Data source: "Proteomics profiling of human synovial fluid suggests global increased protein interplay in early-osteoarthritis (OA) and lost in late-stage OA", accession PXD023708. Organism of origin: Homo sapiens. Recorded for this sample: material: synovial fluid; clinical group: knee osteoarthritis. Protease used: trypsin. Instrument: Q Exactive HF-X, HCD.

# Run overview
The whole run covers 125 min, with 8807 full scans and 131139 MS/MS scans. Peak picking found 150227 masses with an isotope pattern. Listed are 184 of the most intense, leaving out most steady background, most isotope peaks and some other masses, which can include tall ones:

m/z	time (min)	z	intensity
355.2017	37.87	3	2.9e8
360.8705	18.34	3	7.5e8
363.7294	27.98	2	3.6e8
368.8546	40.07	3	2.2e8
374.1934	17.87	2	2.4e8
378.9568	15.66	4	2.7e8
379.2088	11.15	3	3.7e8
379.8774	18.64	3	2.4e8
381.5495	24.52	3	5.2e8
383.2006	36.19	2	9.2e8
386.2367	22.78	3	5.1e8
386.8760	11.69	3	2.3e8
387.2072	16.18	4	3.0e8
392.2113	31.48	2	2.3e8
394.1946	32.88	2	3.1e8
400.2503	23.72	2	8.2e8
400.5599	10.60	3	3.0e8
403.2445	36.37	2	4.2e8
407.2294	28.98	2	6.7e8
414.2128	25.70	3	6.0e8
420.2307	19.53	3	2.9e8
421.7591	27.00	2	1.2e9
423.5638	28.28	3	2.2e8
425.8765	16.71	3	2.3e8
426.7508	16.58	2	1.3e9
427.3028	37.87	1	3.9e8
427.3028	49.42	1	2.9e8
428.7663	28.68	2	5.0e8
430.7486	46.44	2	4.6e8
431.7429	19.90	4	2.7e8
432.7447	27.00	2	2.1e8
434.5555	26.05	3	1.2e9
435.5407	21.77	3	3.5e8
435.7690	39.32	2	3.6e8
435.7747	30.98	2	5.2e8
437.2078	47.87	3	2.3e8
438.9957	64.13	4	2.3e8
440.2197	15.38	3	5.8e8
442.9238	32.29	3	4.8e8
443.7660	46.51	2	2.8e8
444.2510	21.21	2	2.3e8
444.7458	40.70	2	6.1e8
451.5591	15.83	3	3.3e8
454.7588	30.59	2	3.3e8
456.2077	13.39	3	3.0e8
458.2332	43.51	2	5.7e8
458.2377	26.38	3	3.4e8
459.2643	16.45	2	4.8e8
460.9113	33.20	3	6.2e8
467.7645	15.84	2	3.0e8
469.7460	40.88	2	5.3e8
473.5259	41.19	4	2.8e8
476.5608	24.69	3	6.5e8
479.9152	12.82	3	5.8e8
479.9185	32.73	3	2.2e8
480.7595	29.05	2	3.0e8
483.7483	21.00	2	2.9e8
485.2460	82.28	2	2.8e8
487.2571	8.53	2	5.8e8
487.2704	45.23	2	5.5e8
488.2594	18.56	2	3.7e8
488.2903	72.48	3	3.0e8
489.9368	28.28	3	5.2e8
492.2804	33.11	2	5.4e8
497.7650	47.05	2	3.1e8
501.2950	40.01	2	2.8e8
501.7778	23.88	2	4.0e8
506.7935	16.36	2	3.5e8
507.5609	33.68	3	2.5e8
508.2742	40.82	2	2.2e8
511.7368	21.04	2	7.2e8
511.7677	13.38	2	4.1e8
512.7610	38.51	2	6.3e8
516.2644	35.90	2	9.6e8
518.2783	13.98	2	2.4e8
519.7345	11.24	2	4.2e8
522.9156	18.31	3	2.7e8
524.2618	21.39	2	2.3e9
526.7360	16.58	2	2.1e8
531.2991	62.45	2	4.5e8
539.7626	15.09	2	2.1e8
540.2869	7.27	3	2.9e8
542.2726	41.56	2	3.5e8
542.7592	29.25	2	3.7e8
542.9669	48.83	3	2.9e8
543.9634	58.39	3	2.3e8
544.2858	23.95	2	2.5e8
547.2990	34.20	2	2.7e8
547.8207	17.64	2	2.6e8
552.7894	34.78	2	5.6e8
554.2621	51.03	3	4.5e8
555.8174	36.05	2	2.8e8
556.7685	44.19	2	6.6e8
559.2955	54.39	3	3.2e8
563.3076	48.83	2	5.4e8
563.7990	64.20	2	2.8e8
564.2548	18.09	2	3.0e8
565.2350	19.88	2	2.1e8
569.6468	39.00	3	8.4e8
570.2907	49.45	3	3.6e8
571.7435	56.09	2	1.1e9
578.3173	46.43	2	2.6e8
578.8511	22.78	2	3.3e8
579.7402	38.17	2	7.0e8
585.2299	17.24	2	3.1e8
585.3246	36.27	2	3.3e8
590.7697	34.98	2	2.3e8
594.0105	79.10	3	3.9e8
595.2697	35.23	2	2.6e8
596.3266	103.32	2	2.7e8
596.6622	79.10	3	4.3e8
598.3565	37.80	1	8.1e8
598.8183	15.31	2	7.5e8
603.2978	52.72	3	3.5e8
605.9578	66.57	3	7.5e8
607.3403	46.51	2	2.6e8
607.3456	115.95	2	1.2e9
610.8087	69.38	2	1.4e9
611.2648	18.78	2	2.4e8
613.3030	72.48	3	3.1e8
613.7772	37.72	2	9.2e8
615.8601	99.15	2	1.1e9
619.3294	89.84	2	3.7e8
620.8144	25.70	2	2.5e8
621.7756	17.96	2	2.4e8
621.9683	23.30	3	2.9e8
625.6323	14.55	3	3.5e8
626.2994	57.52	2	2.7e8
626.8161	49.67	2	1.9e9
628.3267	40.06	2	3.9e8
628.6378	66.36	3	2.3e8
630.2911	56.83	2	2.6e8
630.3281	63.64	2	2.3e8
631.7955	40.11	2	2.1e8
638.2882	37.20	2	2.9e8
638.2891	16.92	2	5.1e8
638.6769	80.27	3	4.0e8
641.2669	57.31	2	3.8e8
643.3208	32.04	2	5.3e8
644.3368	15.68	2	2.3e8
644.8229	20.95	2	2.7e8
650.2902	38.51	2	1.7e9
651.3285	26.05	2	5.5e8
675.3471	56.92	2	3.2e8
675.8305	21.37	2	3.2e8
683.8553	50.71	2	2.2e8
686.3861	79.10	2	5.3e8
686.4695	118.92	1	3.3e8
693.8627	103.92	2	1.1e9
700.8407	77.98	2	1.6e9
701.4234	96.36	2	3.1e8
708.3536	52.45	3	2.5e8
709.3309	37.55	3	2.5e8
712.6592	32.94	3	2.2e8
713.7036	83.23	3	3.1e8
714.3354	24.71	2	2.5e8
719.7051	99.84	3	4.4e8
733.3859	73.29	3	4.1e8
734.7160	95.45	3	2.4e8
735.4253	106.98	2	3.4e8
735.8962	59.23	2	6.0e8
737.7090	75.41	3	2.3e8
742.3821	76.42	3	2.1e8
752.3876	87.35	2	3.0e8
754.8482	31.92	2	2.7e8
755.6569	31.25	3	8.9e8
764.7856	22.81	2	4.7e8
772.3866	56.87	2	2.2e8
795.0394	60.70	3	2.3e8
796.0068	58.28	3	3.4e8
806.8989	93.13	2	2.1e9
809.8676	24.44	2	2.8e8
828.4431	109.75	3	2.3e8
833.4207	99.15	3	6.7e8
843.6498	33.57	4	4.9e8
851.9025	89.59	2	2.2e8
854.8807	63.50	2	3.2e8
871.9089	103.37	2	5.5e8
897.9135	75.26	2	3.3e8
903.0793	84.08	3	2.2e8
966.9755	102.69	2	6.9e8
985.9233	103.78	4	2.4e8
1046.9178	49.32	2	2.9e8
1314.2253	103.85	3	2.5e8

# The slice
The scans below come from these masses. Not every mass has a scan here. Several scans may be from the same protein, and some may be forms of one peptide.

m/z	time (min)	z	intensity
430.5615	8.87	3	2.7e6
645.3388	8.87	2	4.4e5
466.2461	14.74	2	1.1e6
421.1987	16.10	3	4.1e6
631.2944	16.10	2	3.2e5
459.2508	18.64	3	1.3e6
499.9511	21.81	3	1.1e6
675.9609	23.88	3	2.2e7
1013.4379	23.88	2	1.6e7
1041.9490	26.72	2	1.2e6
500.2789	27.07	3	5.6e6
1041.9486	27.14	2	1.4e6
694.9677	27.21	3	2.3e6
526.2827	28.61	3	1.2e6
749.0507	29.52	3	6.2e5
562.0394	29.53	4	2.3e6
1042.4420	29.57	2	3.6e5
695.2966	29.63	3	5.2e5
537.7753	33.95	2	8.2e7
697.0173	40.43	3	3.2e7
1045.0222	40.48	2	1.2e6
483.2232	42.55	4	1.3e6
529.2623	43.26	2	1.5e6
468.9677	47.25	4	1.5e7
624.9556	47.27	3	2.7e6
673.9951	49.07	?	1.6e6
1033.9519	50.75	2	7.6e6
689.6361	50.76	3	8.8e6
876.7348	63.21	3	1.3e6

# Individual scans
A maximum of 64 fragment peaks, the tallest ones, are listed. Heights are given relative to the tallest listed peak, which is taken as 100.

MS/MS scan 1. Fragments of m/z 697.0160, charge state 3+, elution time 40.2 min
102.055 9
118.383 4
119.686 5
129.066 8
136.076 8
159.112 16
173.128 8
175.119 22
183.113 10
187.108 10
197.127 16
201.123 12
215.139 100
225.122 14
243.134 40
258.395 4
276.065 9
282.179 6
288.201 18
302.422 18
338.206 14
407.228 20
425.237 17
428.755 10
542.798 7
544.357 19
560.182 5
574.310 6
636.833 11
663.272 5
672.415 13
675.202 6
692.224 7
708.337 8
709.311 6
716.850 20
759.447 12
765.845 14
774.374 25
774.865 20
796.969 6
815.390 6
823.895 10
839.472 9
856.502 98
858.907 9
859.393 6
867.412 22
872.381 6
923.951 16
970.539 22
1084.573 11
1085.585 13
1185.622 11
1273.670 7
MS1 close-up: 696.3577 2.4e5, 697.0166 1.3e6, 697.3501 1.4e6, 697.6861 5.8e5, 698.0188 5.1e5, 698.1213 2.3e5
Fragment annotation: y1 (175.119), y2 (288.201), y4 (544.357), y5 (672.415), y6 (759.447), y7 (856.502), y7 2+ (428.755), y8 (970.539), y9 (1084.573), y9 2+ (542.798), y10 (1185.622), y11 2+ (636.833), y12 2+ (716.850), y13 2+ (774.374), y14 2+ (823.895), y15 2+ (867.412), y16 2+ (923.951), b2 (243.134), y7-NH3 (839.472), y12-NH3 2+ (708.337), y13-NH3 2+ (765.845), y14-NH3 2+ (815.390), y15-NH3 2+ (858.907), b2-H2O (225.122), b3-H2O (338.206), b4-H2O (425.237), a1 (102.055), a2 (215.139), int SV-CO (159.112), int LS-CO (173.128), int LS-H2O (183.113), int SV (187.108), int LS (201.123), int DC(cam) (276.065), y9 13C (1085.585)
Likeliest peptide: EILSVDC(cam)STNNPSQAK(cam)LR (confidence 75%)
From: Clusterin (CLU, P10909), if the peptide is right

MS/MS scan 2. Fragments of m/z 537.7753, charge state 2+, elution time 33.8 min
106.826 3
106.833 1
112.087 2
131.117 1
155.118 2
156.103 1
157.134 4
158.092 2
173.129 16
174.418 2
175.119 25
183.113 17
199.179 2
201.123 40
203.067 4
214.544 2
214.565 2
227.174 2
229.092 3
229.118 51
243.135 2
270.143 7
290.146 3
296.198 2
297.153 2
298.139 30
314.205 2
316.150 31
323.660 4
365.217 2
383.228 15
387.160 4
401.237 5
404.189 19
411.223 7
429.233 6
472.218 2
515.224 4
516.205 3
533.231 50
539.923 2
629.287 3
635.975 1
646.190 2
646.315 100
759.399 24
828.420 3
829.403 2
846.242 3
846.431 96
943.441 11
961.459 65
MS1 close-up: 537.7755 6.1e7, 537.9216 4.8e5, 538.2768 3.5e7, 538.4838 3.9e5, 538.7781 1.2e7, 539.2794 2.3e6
Fragment annotation: y1 (175.119), y2 (290.146), y3 (404.189), y4 (533.231), y5 (646.315), y5 2+ (323.660), y6 (759.399), y7 (846.431), y8 (961.459), b2 (229.118), b3 (316.150), b4 (429.233), y1-NH3 (158.092), y3-NH3 (387.160), y4-H2O (515.224), y4-NH3 (516.205), y5-NH3 (629.287), y7-H2O (828.420), y7-NH3 (829.403), y8-H2O (943.441), b3-H2O (298.139), b4-H2O (411.223), a2 (201.123), a4 (401.237), int LL-CO (199.179), int DS (203.067), int LL (227.174), int LE (243.135), int SLL-H2O (296.198), int SLL (314.205), imm(R-NH3) (112.087)
Likeliest peptide: IDSLLENDR (confidence 99%)
From: Clusterin (CLU, P10909)

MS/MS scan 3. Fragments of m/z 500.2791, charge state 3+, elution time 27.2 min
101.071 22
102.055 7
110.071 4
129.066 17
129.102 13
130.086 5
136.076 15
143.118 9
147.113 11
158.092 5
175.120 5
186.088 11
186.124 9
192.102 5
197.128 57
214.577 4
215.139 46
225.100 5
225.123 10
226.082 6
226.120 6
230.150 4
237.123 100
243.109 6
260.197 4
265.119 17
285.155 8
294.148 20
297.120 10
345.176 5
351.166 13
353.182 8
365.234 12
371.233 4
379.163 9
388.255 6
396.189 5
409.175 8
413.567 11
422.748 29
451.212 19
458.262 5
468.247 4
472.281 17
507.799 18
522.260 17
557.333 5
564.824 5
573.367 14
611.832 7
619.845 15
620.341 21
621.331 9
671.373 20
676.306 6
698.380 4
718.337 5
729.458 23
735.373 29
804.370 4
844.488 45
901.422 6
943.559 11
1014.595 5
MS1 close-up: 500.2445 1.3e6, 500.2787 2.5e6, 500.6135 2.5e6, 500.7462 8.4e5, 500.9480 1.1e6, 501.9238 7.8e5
Fragment annotation: y1 (147.113), y2 (260.197), y3 (388.255), y7 (844.488), y7 2+ (422.748), y8 (943.559), y8 2+ (472.281), y9 (1014.595), y9 2+ (507.799), y10 2+ (564.824), y1-H2O (129.102), y1-NH3 (130.086), y3-NH3 (371.233), y4-NH3 (557.333), y11-NH3 2+ (620.341), b2-H2O (225.123), b3-H2O (353.182), a1 (102.055), a2 (215.139), int NAV (285.155), imm(Q) (101.071)
Likeliest peptide: EIQNAVNGVK(cm)QIK (confidence 75%)
From: Clusterin (CLU, P10909), if the peptide is right

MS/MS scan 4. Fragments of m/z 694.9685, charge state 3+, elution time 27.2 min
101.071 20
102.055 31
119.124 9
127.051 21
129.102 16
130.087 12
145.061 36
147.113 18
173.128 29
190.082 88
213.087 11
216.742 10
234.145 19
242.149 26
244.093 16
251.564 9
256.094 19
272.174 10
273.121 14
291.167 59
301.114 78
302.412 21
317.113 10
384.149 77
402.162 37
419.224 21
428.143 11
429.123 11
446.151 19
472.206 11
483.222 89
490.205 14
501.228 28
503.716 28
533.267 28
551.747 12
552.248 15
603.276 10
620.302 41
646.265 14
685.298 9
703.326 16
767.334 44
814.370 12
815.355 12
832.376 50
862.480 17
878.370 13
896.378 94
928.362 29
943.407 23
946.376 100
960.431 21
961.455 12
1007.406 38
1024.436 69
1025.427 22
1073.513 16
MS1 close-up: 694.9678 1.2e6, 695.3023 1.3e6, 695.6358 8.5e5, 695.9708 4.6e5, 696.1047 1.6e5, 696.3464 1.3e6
Fragment annotation: y1 (147.113), y2 (234.145), y3 (291.167), y4 (419.224), y5 (533.267), y6 (620.302), y7 (767.334), y8 (896.378), y9 (1024.436), b3 (301.114), b4 (402.162), b5 (501.228), b9 (946.376), y1-H2O (129.102), y1-NH3 (130.087), y6-NH3 (603.276), y8-CH4SO (832.376), y8-H2O (878.370), y9-NH3 (1007.406), y9-H2O 2+ (503.716), b4-H2O (384.149), b5-H2O (483.222), b9-H2O (928.362), a2 (145.061), a3 (273.121), int LQ (242.149), int DQ (244.093), int SDNE (446.151), int DNEL (472.206), imm(Q) (101.071), imm(E) (102.055)
Likeliest peptide: GDQTVSDNELQEM(ox)SNQGSK (confidence 99%)
From: Clusterin (CLU, P10909)

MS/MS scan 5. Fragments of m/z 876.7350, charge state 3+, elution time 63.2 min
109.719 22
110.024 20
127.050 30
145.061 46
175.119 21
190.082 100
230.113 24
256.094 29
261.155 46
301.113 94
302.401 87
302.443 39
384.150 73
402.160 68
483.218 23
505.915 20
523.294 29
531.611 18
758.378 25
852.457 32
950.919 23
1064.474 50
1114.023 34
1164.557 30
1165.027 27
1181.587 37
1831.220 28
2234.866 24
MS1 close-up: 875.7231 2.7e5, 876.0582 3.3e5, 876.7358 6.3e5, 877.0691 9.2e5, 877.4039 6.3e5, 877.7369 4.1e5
Fragment annotation: y2 (261.155), y4 (523.294), y7 (852.457), y10 (1181.587), y18 2+ (1064.474), y19 2+ (1114.023), y20 2+ (1164.557), b3 (301.113), b4 (402.160), b4-H2O (384.150), b5-H2O (483.218), a2 (145.061), int QT (230.113)
Likeliest peptide: GDQTVSDNELQEMSNQGSK(cam)YVNK (confidence 40%)
From: Clusterin (CLU, P10909), if the peptide is right

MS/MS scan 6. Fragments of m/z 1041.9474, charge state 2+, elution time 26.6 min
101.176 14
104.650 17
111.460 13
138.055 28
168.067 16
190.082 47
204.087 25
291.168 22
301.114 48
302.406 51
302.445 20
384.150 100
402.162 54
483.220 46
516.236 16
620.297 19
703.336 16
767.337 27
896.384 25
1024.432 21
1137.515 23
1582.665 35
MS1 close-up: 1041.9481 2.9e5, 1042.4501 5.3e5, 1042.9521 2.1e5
Same neutral mass as scan 4, at another charge. The peaks in common include scan 4's b3, b4, y3, y6, y7, y8 and y9.
Fragment annotation: y3 (291.168), y6 (620.297), y7 (767.337), y8 (896.384), y9 (1024.432), y10 (1137.515), y14 (1582.665), b3 (301.114), b4 (402.162), y5-NH3 (516.236), y7-CH4SO (703.336), b4-H2O (384.150), b5-H2O (483.220)
Likeliest peptide: GDQTVSDNELQEM(ox)SNQGSK (confidence 99%)
From: Clusterin (CLU, P10909)

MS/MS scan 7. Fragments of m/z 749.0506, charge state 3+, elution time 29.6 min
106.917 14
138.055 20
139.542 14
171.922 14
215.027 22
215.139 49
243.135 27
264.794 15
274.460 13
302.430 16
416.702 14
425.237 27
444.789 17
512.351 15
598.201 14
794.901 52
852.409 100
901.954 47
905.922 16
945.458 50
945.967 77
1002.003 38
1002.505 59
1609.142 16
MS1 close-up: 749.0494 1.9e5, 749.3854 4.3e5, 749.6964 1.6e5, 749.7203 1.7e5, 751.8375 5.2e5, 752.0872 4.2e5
Fragment annotation: y13 2+ (794.901), y14 2+ (852.409), y15 2+ (901.954), y16 2+ (945.458), y17 2+ (1002.003), b2 (243.135), b4-H2O (425.237), a2 (215.139), y16 2+ 13C (945.967), y17 2+ 13C (1002.505)
Likeliest peptide: EILSVDC(cam)STNNPSQAK(cam)LRR (confidence 30%)
From: Clusterin (CLU, P10909), if the peptide is right

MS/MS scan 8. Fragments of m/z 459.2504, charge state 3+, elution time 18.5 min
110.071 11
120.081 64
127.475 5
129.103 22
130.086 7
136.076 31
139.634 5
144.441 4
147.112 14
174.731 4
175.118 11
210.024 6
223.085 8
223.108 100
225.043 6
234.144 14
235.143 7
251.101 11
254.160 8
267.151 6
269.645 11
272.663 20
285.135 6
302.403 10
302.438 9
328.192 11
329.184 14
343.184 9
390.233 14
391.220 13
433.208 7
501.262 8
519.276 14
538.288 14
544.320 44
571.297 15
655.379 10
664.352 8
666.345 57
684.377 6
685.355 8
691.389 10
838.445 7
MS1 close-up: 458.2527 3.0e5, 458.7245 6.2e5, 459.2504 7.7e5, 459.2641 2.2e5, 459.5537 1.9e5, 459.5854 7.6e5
Fragment annotation: y1 (175.118), y4 (544.320), y4 2+ (272.663), y5 (691.389), y6 (838.445), b2 (254.160), b3 (391.220), b4 (538.288), b4 2+ (269.645), b5 (685.355), b5 2+ (343.184), imm(H) (110.071), imm(F) (120.081)
Likeliest peptide: RPHFFFPK(cam)SR (confidence 70%)
From: Clusterin (CLU, P10909), if the peptide is right

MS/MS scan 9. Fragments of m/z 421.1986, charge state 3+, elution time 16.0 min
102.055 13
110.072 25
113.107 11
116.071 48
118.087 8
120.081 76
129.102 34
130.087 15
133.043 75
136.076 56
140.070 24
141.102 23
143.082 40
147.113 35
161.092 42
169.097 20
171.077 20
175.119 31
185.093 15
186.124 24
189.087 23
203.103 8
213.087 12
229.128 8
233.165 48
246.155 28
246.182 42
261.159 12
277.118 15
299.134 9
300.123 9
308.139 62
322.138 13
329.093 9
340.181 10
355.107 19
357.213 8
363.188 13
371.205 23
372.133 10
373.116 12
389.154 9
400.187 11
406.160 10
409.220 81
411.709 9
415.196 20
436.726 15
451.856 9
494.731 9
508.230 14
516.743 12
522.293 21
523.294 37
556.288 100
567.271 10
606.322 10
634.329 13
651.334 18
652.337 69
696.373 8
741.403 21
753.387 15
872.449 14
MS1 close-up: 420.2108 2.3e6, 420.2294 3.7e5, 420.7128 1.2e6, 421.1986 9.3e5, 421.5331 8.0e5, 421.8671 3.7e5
Fragment annotation: y1 (175.119), y2 (246.155), y3 (409.220), y4 (556.288), y5 (741.403), y5 2+ (371.205), y6 (872.449), y6 2+ (436.726), y7 2+ (516.743), y8 2+ (567.271), y2-NH3 (229.128), y7-NH3 2+ (508.230), b2-NH3 (213.087), b3-H2O (372.133), b3-NH3 (373.116), parent-H2O 3+ (415.196), imm(F) (120.081), imm(C(cam)) (133.043), imm(Y) (136.076)
Likeliest peptide: QTC(cam)MK(cam)FYAR (confidence 90%)
From: Clusterin (CLU, P10909)

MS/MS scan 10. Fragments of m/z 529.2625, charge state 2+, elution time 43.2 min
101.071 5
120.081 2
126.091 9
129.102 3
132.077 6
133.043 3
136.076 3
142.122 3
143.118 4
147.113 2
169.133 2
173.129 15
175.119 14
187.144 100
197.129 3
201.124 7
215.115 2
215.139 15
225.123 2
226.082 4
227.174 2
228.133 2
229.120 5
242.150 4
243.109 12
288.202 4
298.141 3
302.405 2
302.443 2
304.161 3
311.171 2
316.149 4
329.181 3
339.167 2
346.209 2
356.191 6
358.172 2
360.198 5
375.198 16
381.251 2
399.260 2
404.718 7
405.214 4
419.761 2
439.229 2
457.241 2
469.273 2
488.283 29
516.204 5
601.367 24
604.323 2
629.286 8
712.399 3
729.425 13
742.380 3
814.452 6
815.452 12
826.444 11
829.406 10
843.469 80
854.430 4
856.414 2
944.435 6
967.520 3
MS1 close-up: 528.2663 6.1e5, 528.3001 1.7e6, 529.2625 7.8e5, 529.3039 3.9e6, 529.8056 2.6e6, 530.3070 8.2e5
Fragment annotation: y1 (175.119), y4 (516.204), y5 (629.286), y6 (742.380), y7 (829.406), y8 (944.435), b2 (229.120), b3 (316.149), b3-H2O (298.141), a2 (201.124)
Likeliest peptide: IDSLLEN(-nh3)DR (confidence 40%)
From: Clusterin (CLU, P10909), if the peptide is right

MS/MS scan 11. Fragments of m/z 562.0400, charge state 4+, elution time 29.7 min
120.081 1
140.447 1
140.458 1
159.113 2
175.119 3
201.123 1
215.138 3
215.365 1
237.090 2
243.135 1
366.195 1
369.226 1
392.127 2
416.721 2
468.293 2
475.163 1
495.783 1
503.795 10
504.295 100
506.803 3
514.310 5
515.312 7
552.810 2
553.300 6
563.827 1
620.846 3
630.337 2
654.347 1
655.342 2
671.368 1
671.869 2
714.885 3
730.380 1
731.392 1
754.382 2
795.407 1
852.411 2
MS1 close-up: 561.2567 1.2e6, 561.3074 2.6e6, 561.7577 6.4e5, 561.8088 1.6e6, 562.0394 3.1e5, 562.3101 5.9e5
Fragment annotation: y1 (175.119), y8 2+ (506.803), y9 2+ (563.827), y10 2+ (620.846), y11 2+ (671.368), y12 2+ (714.885), y14 2+ (852.411), b2 (243.135), a2 (215.138), y11 2+ 13C (671.869)
Likeliest peptide: EILSVDC(cam)STNNPSQAK(cam)LRR (confidence 35%)
From: Clusterin (CLU, P10909), if the peptide is right

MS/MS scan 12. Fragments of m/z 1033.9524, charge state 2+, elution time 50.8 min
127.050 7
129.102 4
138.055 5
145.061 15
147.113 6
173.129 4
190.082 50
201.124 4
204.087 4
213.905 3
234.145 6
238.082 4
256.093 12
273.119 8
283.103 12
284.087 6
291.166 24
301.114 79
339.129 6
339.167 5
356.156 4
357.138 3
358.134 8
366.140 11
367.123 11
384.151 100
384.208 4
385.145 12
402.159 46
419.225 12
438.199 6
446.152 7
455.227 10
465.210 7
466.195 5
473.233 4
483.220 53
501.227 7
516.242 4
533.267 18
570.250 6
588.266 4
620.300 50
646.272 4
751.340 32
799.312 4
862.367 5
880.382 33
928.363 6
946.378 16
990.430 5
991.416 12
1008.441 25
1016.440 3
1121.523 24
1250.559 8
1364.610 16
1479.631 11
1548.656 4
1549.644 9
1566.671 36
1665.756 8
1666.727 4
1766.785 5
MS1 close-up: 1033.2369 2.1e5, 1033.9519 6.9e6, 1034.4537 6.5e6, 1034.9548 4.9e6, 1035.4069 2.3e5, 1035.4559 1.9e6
Relative to scan 6, this peptide measures about 15.99 Da lighter. Shared peaks include that scan's b3, b4, y3 and y6. Shifted by that mass: that scan's y7 to 751.340, y8 to 880.382, y9 to 1008.441, y10 to 1121.523, y14 to 1566.671.
Fragment annotation: y1 (147.113), y2 (234.145), y3 (291.166), y4 (419.225), y5 (533.267), y6 (620.300), y7 (751.340), y8 (880.382), y9 (1008.441), y10 (1121.523), y11 (1250.559), y12 (1364.610), y13 (1479.631), y14 (1566.671), y16 (1766.785), b3 (301.114), b4 (402.159), b5 (501.227), b6 (588.266), b9 (946.378), y1-H2O (129.102), y5-NH3 (516.242), y8-H2O (862.367), y9-H2O (990.430), y9-NH3 (991.416), y14-H2O (1548.656), y14-NH3 (1549.644), b3-H2O (283.103), b3-NH3 (284.087), b4-H2O (384.151), b5-H2O (483.220), b6-H2O (570.250), b9-H2O (928.363), a2 (145.061), a3 (273.119), a5 (473.233), int TV-CO (173.129), int TV (201.124), int SDNE (446.152)
Likeliest peptide: GDQTVSDNELQEMSNQGSK (confidence 99%)
From: Clusterin (CLU, P10909)

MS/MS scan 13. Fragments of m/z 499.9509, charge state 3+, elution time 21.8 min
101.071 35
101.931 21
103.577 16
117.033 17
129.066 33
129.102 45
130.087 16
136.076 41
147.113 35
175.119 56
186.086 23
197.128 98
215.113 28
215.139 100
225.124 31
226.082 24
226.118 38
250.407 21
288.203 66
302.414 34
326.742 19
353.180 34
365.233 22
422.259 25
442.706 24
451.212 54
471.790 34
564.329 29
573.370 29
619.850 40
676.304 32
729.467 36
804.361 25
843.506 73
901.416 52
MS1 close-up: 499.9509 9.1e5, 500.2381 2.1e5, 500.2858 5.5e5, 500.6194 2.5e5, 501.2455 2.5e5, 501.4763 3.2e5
Fragment annotation: y1 (147.113), y4 (573.370), y6 (729.467), y6 2+ (365.233), y7 (843.506), y7 2+ (422.259), y8 2+ (471.790), y10 2+ (564.329), y1-H2O (129.102), y1-NH3 (130.087), y11-NH3 2+ (619.850), b2-H2O (225.124), b3-H2O (353.180), a2 (215.139), imm(Q) (101.071)
Likeliest peptide: EIQNAVNGVK(cam)QIK (confidence 70%)
From: Clusterin (CLU, P10909), if the peptide is right

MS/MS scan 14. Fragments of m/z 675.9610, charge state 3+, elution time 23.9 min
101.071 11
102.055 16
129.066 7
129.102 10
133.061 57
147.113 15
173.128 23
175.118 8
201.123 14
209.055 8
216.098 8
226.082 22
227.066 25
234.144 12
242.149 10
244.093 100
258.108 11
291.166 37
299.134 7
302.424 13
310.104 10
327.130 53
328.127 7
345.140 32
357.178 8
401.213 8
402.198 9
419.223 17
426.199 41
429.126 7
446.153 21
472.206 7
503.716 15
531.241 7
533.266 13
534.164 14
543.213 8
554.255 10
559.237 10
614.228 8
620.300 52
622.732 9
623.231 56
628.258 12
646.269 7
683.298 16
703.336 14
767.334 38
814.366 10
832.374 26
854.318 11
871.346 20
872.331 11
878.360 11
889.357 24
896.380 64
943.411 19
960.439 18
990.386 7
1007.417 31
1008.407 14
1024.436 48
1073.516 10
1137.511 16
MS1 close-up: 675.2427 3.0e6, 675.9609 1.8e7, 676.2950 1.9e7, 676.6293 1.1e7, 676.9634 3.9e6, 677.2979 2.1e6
Compared with scan 6, this peptide measures about 57.02 Da lighter. Recurring here: that scan's y3, y6, y7, y8, y9 and y10. Shifted by that mass: that scan's b3 to 244.093 (b2 here), b4 to 345.140 (b3 here).
Fragment annotation: y1 (147.113), y2 (234.144), y3 (291.166), y4 (419.223), y5 (533.266), y6 (620.300), y7 (767.334), y8 (896.380), y9 (1024.436), y10 (1137.511), b2 (244.093), b3 (345.140), b5 (531.241), b6 (646.269), b8 (889.357), y1-H2O (129.102), y4-H2O (401.213), y4-NH3 (402.198), y7-CH4SO (703.336), y8-H2O (878.360), y9-CH4SO (960.439), y9-NH3 (1007.417), y9-H2O 2+ (503.716), y10-CH4SO (1073.516), y15-H2O 2+ (832.374), b2-H2O (226.082), b2-NH3 (227.066), b3-H2O (327.130), b4-H2O (426.199), b6-H2O (628.258), b8-H2O (871.346), b8-NH3 (872.331), a2 (216.098), int TV-CO (173.128), int TV (201.123), int LQ (242.149), int QE (258.108), int NEL (357.178), int SDNE (446.153), int DNEL (472.206), imm(Q) (101.071), imm(E) (102.055)
Likeliest peptide: DQTVSDNELQEM(ox)SNQGSK (confidence 99%)
From: Clusterin (CLU, P10909)

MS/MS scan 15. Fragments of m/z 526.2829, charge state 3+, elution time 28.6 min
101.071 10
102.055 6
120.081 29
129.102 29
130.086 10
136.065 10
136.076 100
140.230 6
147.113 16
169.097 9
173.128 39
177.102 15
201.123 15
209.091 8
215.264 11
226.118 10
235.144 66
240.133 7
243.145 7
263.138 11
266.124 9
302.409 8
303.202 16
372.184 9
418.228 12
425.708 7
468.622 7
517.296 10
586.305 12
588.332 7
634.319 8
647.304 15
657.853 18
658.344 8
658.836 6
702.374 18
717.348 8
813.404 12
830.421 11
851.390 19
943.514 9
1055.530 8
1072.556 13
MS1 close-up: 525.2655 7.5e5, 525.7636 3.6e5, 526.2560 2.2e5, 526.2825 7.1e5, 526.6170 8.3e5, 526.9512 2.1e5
Fragment annotation: y1 (147.113), y3 (303.202), y4 (418.228), y5 (517.296), y6 (588.332), y7 (702.374), y9 (943.514), y10 (1072.556), y12 2+ (657.853), b2 (263.138), b5 (634.319), y1-H2O (129.102), y1-NH3 (130.086), y8-NH3 (813.404), y10-NH3 (1055.530), a2 (235.144), int NK (243.145), int NKE (372.184), imm(Q) (101.071), imm(E) (102.055), imm(Y) (136.076)
Likeliest peptide: YVNKEIQNAVN(deam)GVK (confidence 99%)
From: Clusterin (CLU, P10909)

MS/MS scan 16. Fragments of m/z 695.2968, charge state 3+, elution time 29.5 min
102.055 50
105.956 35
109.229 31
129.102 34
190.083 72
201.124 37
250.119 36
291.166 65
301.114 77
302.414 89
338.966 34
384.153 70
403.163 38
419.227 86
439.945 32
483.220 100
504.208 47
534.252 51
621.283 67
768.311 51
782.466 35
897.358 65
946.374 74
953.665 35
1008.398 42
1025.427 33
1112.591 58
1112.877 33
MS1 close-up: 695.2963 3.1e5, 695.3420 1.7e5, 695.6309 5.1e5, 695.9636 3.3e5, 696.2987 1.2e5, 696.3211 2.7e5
Against scan 4, this peptide measures about 0.98 Da heavier. Recurring here: that scan's b3, b9, y3 and y4. Moved by the same mass: scan 4's y5 to 534.252, y6 to 621.283, y8 to 897.358, y9 to 1025.427.
Fragment annotation: y3 (291.166), y4 (419.227), y5 (534.252), y6 (621.283), y8 (897.358), y9 (1025.427), b3 (301.114), b9 (946.374), y1-H2O (129.102), y9-NH3 (1008.398), y9-H2O 2+ (504.208), b4-H2O (384.153), b5-H2O (483.220), int TV (201.124), imm(E) (102.055)
Likeliest peptide: GDQTVSDNELQEM(ox)SN(deam)QGSK (confidence 95%)
From: Clusterin (CLU, P10909)

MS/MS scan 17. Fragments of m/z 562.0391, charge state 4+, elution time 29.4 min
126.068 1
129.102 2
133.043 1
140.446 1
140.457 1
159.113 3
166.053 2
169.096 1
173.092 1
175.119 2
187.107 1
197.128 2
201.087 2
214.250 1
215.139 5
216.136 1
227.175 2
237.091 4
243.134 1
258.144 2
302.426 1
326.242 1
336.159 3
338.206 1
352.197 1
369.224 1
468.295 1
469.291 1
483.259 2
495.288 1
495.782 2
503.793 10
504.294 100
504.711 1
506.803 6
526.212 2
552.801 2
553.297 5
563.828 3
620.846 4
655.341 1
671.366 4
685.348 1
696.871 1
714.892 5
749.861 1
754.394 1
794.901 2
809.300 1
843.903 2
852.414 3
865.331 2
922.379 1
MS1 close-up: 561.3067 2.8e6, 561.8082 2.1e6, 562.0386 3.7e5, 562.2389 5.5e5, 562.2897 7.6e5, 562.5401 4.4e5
Fragment annotation: y1 (175.119), y8 2+ (506.803), y8 3+ (338.206), y9 2+ (563.828), y10 2+ (620.846), y11 2+ (671.366), y12 2+ (714.892), y13 2+ (794.901), y14 2+ (852.414), b2 (243.134), y14-NH3 2+ (843.903), a2 (215.139), imm(C(cam)) (133.043)
Likeliest peptide: EILSVDC(cam)STNNPSQAK(cam)LRR (confidence 65%)
From: Clusterin (CLU, P10909), if the peptide is right

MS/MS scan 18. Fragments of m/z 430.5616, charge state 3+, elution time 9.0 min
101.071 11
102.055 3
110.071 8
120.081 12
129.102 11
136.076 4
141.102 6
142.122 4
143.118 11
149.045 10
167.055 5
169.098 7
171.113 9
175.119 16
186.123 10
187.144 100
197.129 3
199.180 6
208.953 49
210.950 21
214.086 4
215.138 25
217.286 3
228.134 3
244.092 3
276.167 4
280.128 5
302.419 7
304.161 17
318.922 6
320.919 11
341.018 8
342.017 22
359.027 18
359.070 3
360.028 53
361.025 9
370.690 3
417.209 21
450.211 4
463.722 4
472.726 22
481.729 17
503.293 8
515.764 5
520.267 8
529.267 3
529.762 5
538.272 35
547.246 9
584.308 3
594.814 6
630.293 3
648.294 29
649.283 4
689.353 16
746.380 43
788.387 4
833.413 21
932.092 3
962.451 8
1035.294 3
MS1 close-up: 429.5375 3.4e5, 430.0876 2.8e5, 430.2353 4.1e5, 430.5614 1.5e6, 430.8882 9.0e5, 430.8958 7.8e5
Fragment annotation: y1 (175.119), y2 (304.161), y4 (547.246), y5 (648.294), y6 (833.413), y6 2+ (417.209), y7 (962.451), y7 2+ (481.729), y8 2+ (538.272), y9 2+ (594.814), b2 (215.138), y7-H2O 2+ (472.726), y8-H2O 2+ (529.267), y8-NH3 2+ (529.762), b2-H2O (197.129), a2 (187.144), int NE (244.092), imm(E) (102.055)
Likeliest peptide: TLIEK(cam)TNEER (confidence 90%)
From: Clusterin (CLU, P10909)

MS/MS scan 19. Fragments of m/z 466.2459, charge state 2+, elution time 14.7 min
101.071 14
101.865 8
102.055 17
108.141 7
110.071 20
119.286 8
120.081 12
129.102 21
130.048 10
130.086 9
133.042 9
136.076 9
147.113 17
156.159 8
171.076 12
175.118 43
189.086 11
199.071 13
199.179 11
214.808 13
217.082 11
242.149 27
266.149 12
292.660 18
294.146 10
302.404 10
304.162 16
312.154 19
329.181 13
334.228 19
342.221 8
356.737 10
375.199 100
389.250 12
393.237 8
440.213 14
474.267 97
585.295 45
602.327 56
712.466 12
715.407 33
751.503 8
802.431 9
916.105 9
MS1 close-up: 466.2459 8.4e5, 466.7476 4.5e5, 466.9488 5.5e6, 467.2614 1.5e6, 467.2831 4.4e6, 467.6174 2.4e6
Fragment annotation: y1 (175.118), y2 (304.162), y3 (375.199), y4 (474.267), y5 (602.327), y6 (715.407), b2 (217.082), y5-NH3 (585.295), y5-H2O 2+ (292.660), b2-H2O (199.071), b3-H2O (312.154), b4-H2O (440.213), a1 (102.055), a2 (189.086), int LQ (242.149), int SLQ (329.181), imm(Q) (101.071)
Likeliest peptide: ESLQVAER (confidence 99%)
From: Clusterin (CLU, P10909)

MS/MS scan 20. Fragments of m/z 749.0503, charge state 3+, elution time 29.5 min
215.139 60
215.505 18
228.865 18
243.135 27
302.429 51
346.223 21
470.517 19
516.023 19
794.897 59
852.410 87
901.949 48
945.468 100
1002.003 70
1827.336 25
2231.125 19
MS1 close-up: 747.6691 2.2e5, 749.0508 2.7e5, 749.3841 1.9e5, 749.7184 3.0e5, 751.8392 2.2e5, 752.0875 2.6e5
Fragment annotation: y13 2+ (794.897), y14 2+ (852.410), y15 2+ (901.949), y16 2+ (945.468), y17 2+ (1002.003), b2 (243.135), a2 (215.139)
Likeliest peptide: EILSVDC(cam)STNNPSQAK(cam)LRR (confidence 30%)
From: Clusterin (CLU, P10909), if the peptide is right

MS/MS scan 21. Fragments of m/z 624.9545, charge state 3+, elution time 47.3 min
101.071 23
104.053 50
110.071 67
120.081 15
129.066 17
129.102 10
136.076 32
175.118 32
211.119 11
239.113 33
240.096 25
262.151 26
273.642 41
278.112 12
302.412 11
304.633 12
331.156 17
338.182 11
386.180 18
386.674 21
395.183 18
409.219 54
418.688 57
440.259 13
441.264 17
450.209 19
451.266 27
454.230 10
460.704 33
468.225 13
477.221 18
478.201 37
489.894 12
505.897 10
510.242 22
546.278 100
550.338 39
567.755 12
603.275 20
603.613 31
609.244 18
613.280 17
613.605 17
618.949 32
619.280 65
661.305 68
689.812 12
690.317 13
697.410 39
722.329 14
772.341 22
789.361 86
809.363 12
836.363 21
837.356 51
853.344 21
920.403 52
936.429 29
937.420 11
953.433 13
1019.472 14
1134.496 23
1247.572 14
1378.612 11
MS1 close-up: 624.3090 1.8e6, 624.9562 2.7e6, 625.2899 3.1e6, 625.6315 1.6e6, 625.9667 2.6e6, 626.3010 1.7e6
Fragment annotation: y1 (175.118), y2 (262.151), y3 (409.219), y4 (546.278), y4 2+ (273.642), y5 (661.305), y5 2+ (331.156), y6 (789.361), y6 2+ (395.183), y7 (920.403), y7 2+ (460.704), y8 (1019.472), y8 2+ (510.242), y9 (1134.496), y9 2+ (567.755), y10 (1247.572), y11 (1378.612), y11 2+ (689.812), y12 3+ (505.897), b8 (953.433), b8 2+ (477.221), y6-NH3 (772.341), y6-H2O 2+ (386.180), y6-NH3 2+ (386.674), b2-H2O (239.113), b2-NH3 (240.096), b4-NH3 (478.201), b5-NH3 (609.244), b5-H2O 2+ (304.633), b6-NH3 (722.329), b7-H2O (836.363), b7-NH3 (837.356), b7-H2O 2+ (418.688), b8-NH3 (936.429), b8-H2O 2+ (468.225), a1 (101.071), parent-H2O 3+ (618.949), parent-NH3 3+ (619.280), imm(M) (104.053), imm(H) (110.071), imm(F) (120.081), y11 2+ 13C (690.317)
Likeliest peptide: QQTHMLDVMQDHFSR (confidence 99%)
From: Clusterin (CLU, P10909)

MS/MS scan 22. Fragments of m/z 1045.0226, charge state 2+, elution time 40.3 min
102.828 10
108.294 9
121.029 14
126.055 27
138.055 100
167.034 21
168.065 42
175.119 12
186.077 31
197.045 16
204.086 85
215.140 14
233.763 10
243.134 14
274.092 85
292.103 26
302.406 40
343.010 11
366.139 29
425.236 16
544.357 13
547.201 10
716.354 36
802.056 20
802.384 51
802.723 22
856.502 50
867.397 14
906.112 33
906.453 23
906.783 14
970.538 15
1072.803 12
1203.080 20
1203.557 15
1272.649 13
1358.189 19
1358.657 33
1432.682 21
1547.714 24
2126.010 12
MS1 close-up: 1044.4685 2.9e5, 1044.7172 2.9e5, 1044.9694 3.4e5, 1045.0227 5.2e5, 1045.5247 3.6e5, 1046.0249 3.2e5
Fragment annotation: y1 (175.119), y4 (544.357), y7 (856.502), y8 (970.538), y11 (1272.649), y12 (1432.682), y13 (1547.714), b2 (243.134), b4-H2O (425.236), a2 (215.140)
Likeliest peptide: EILSVDC(cam)STNNPSQAK(cam)LR (confidence 40%)
From: Clusterin (CLU, P10909), if the peptide is right

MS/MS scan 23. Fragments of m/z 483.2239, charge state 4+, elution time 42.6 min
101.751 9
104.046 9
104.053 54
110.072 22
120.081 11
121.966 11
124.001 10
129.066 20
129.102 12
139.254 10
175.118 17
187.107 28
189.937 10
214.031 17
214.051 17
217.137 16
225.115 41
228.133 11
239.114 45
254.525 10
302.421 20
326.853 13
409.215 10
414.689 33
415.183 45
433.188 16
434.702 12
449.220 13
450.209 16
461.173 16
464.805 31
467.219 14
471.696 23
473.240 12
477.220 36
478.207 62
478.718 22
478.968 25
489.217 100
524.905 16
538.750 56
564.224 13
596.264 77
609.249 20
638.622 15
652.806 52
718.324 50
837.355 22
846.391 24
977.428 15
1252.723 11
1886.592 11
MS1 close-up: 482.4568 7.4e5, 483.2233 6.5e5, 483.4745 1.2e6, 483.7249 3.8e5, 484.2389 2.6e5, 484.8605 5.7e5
Against scan 21, this peptide measures about 57.02 Da heavier. Recurring here: that scan's b8 2+, y1 and y3. Moved by the same mass, divided by the ion's charge: scan 21's y5 to 718.324, y6 to 846.391, y7 to 977.428, y7 2+ to 489.217, y8 2+ to 538.750.
Fragment annotation: y1 (175.118), y3 (409.215), y5 (718.324), y6 (846.391), y7 (977.428), y7 2+ (489.217), y8 2+ (538.750), y9 2+ (596.264), y10 2+ (652.806), y12 3+ (524.905), b8 2+ (477.220), y6-H2O 2+ (414.689), y6-NH3 2+ (415.183), b2-H2O (239.114), b4-NH3 (478.207), b5-NH3 (609.249), b7-NH3 (837.355), parent-H2O 4+ (478.718), parent-NH3 4+ (478.968), imm(M) (104.053), imm(H) (110.072), imm(F) (120.081)
Likeliest peptide: QQTHMLDVMQDH(cam)FSR (confidence 65%) or QQTHMLDVMQD(cam)HFSR (confidence 10%)
From: Clusterin (CLU, P10909), if the peptide is right

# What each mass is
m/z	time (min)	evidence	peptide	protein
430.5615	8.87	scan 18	TLIEK(cam)TNEER	CLU
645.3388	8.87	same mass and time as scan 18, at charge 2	TLIEK(cam)TNEER	CLU
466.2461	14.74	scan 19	ESLQVAER	CLU
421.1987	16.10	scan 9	QTC(cam)MK(cam)FYAR	CLU
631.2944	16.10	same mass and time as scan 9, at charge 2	QTC(cam)MK(cam)FYAR	CLU
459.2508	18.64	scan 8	RPHFFFPK(cam)SR (uncertain)	CLU, if the peptide is right
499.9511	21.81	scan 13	EIQNAVNGVK(cam)QIK (uncertain)	CLU, if the peptide is right
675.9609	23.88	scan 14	DQTVSDNELQEM(ox)SNQGSK	CLU
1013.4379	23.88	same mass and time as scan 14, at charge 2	DQTVSDNELQEM(ox)SNQGSK	CLU
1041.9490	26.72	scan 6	GDQTVSDNELQEM(ox)SNQGSK	CLU
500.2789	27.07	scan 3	EIQNAVNGVK(cm)QIK (uncertain)	CLU, if the peptide is right
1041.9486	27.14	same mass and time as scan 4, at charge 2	GDQTVSDNELQEM(ox)SNQGSK	CLU
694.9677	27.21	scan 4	GDQTVSDNELQEM(ox)SNQGSK	CLU
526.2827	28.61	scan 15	YVNKEIQNAVN(deam)GVK	CLU
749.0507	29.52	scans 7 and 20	EILSVDC(cam)STNNPSQAK(cam)LRR (only a guess)	CLU, if the peptide is right
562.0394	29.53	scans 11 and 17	EILSVDC(cam)STNNPSQAK(cam)LRR (uncertain)	CLU, if the peptide is right
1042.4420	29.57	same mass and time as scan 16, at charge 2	GDQTVSDNELQEM(ox)SN(deam)QGSK	CLU
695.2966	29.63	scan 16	GDQTVSDNELQEM(ox)SN(deam)QGSK	CLU
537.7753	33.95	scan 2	IDSLLENDR	CLU
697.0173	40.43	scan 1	EILSVDC(cam)STNNPSQAK(cam)LR (uncertain)	CLU, if the peptide is right
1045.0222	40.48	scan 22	EILSVDC(cam)STNNPSQAK(cam)LR (only a guess)	CLU, if the peptide is right
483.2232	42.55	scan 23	QQTHMLDVMQDH(cam)FSR (uncertain)	CLU, if the peptide is right
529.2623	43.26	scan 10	IDSLLEN(-nh3)DR (only a guess)	CLU, if the peptide is right
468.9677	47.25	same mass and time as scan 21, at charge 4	QQTHMLDVMQDHFSR	CLU
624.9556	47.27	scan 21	QQTHMLDVMQDHFSR	CLU
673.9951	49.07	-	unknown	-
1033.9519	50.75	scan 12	GDQTVSDNELQEMSNQGSK	CLU
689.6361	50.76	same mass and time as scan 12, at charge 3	GDQTVSDNELQEMSNQGSK	CLU
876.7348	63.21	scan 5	GDQTVSDNELQEMSNQGSK(cam)YVNK (only a guess)	CLU, if the peptide is right

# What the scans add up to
- Scans 2, 4, 6, 9, 12, 14, 15, 16, 18, 19 and 21: 8 peptides of Clusterin (CLU, P10909). These scans cover residues 22-54, 58-67, 119-127, 159-182 and 329-336 of its 449 residues. Scans 1, 3, 5, 7, 8, 10, 11, 13, 17, 20, 22 and 23 may belong here too.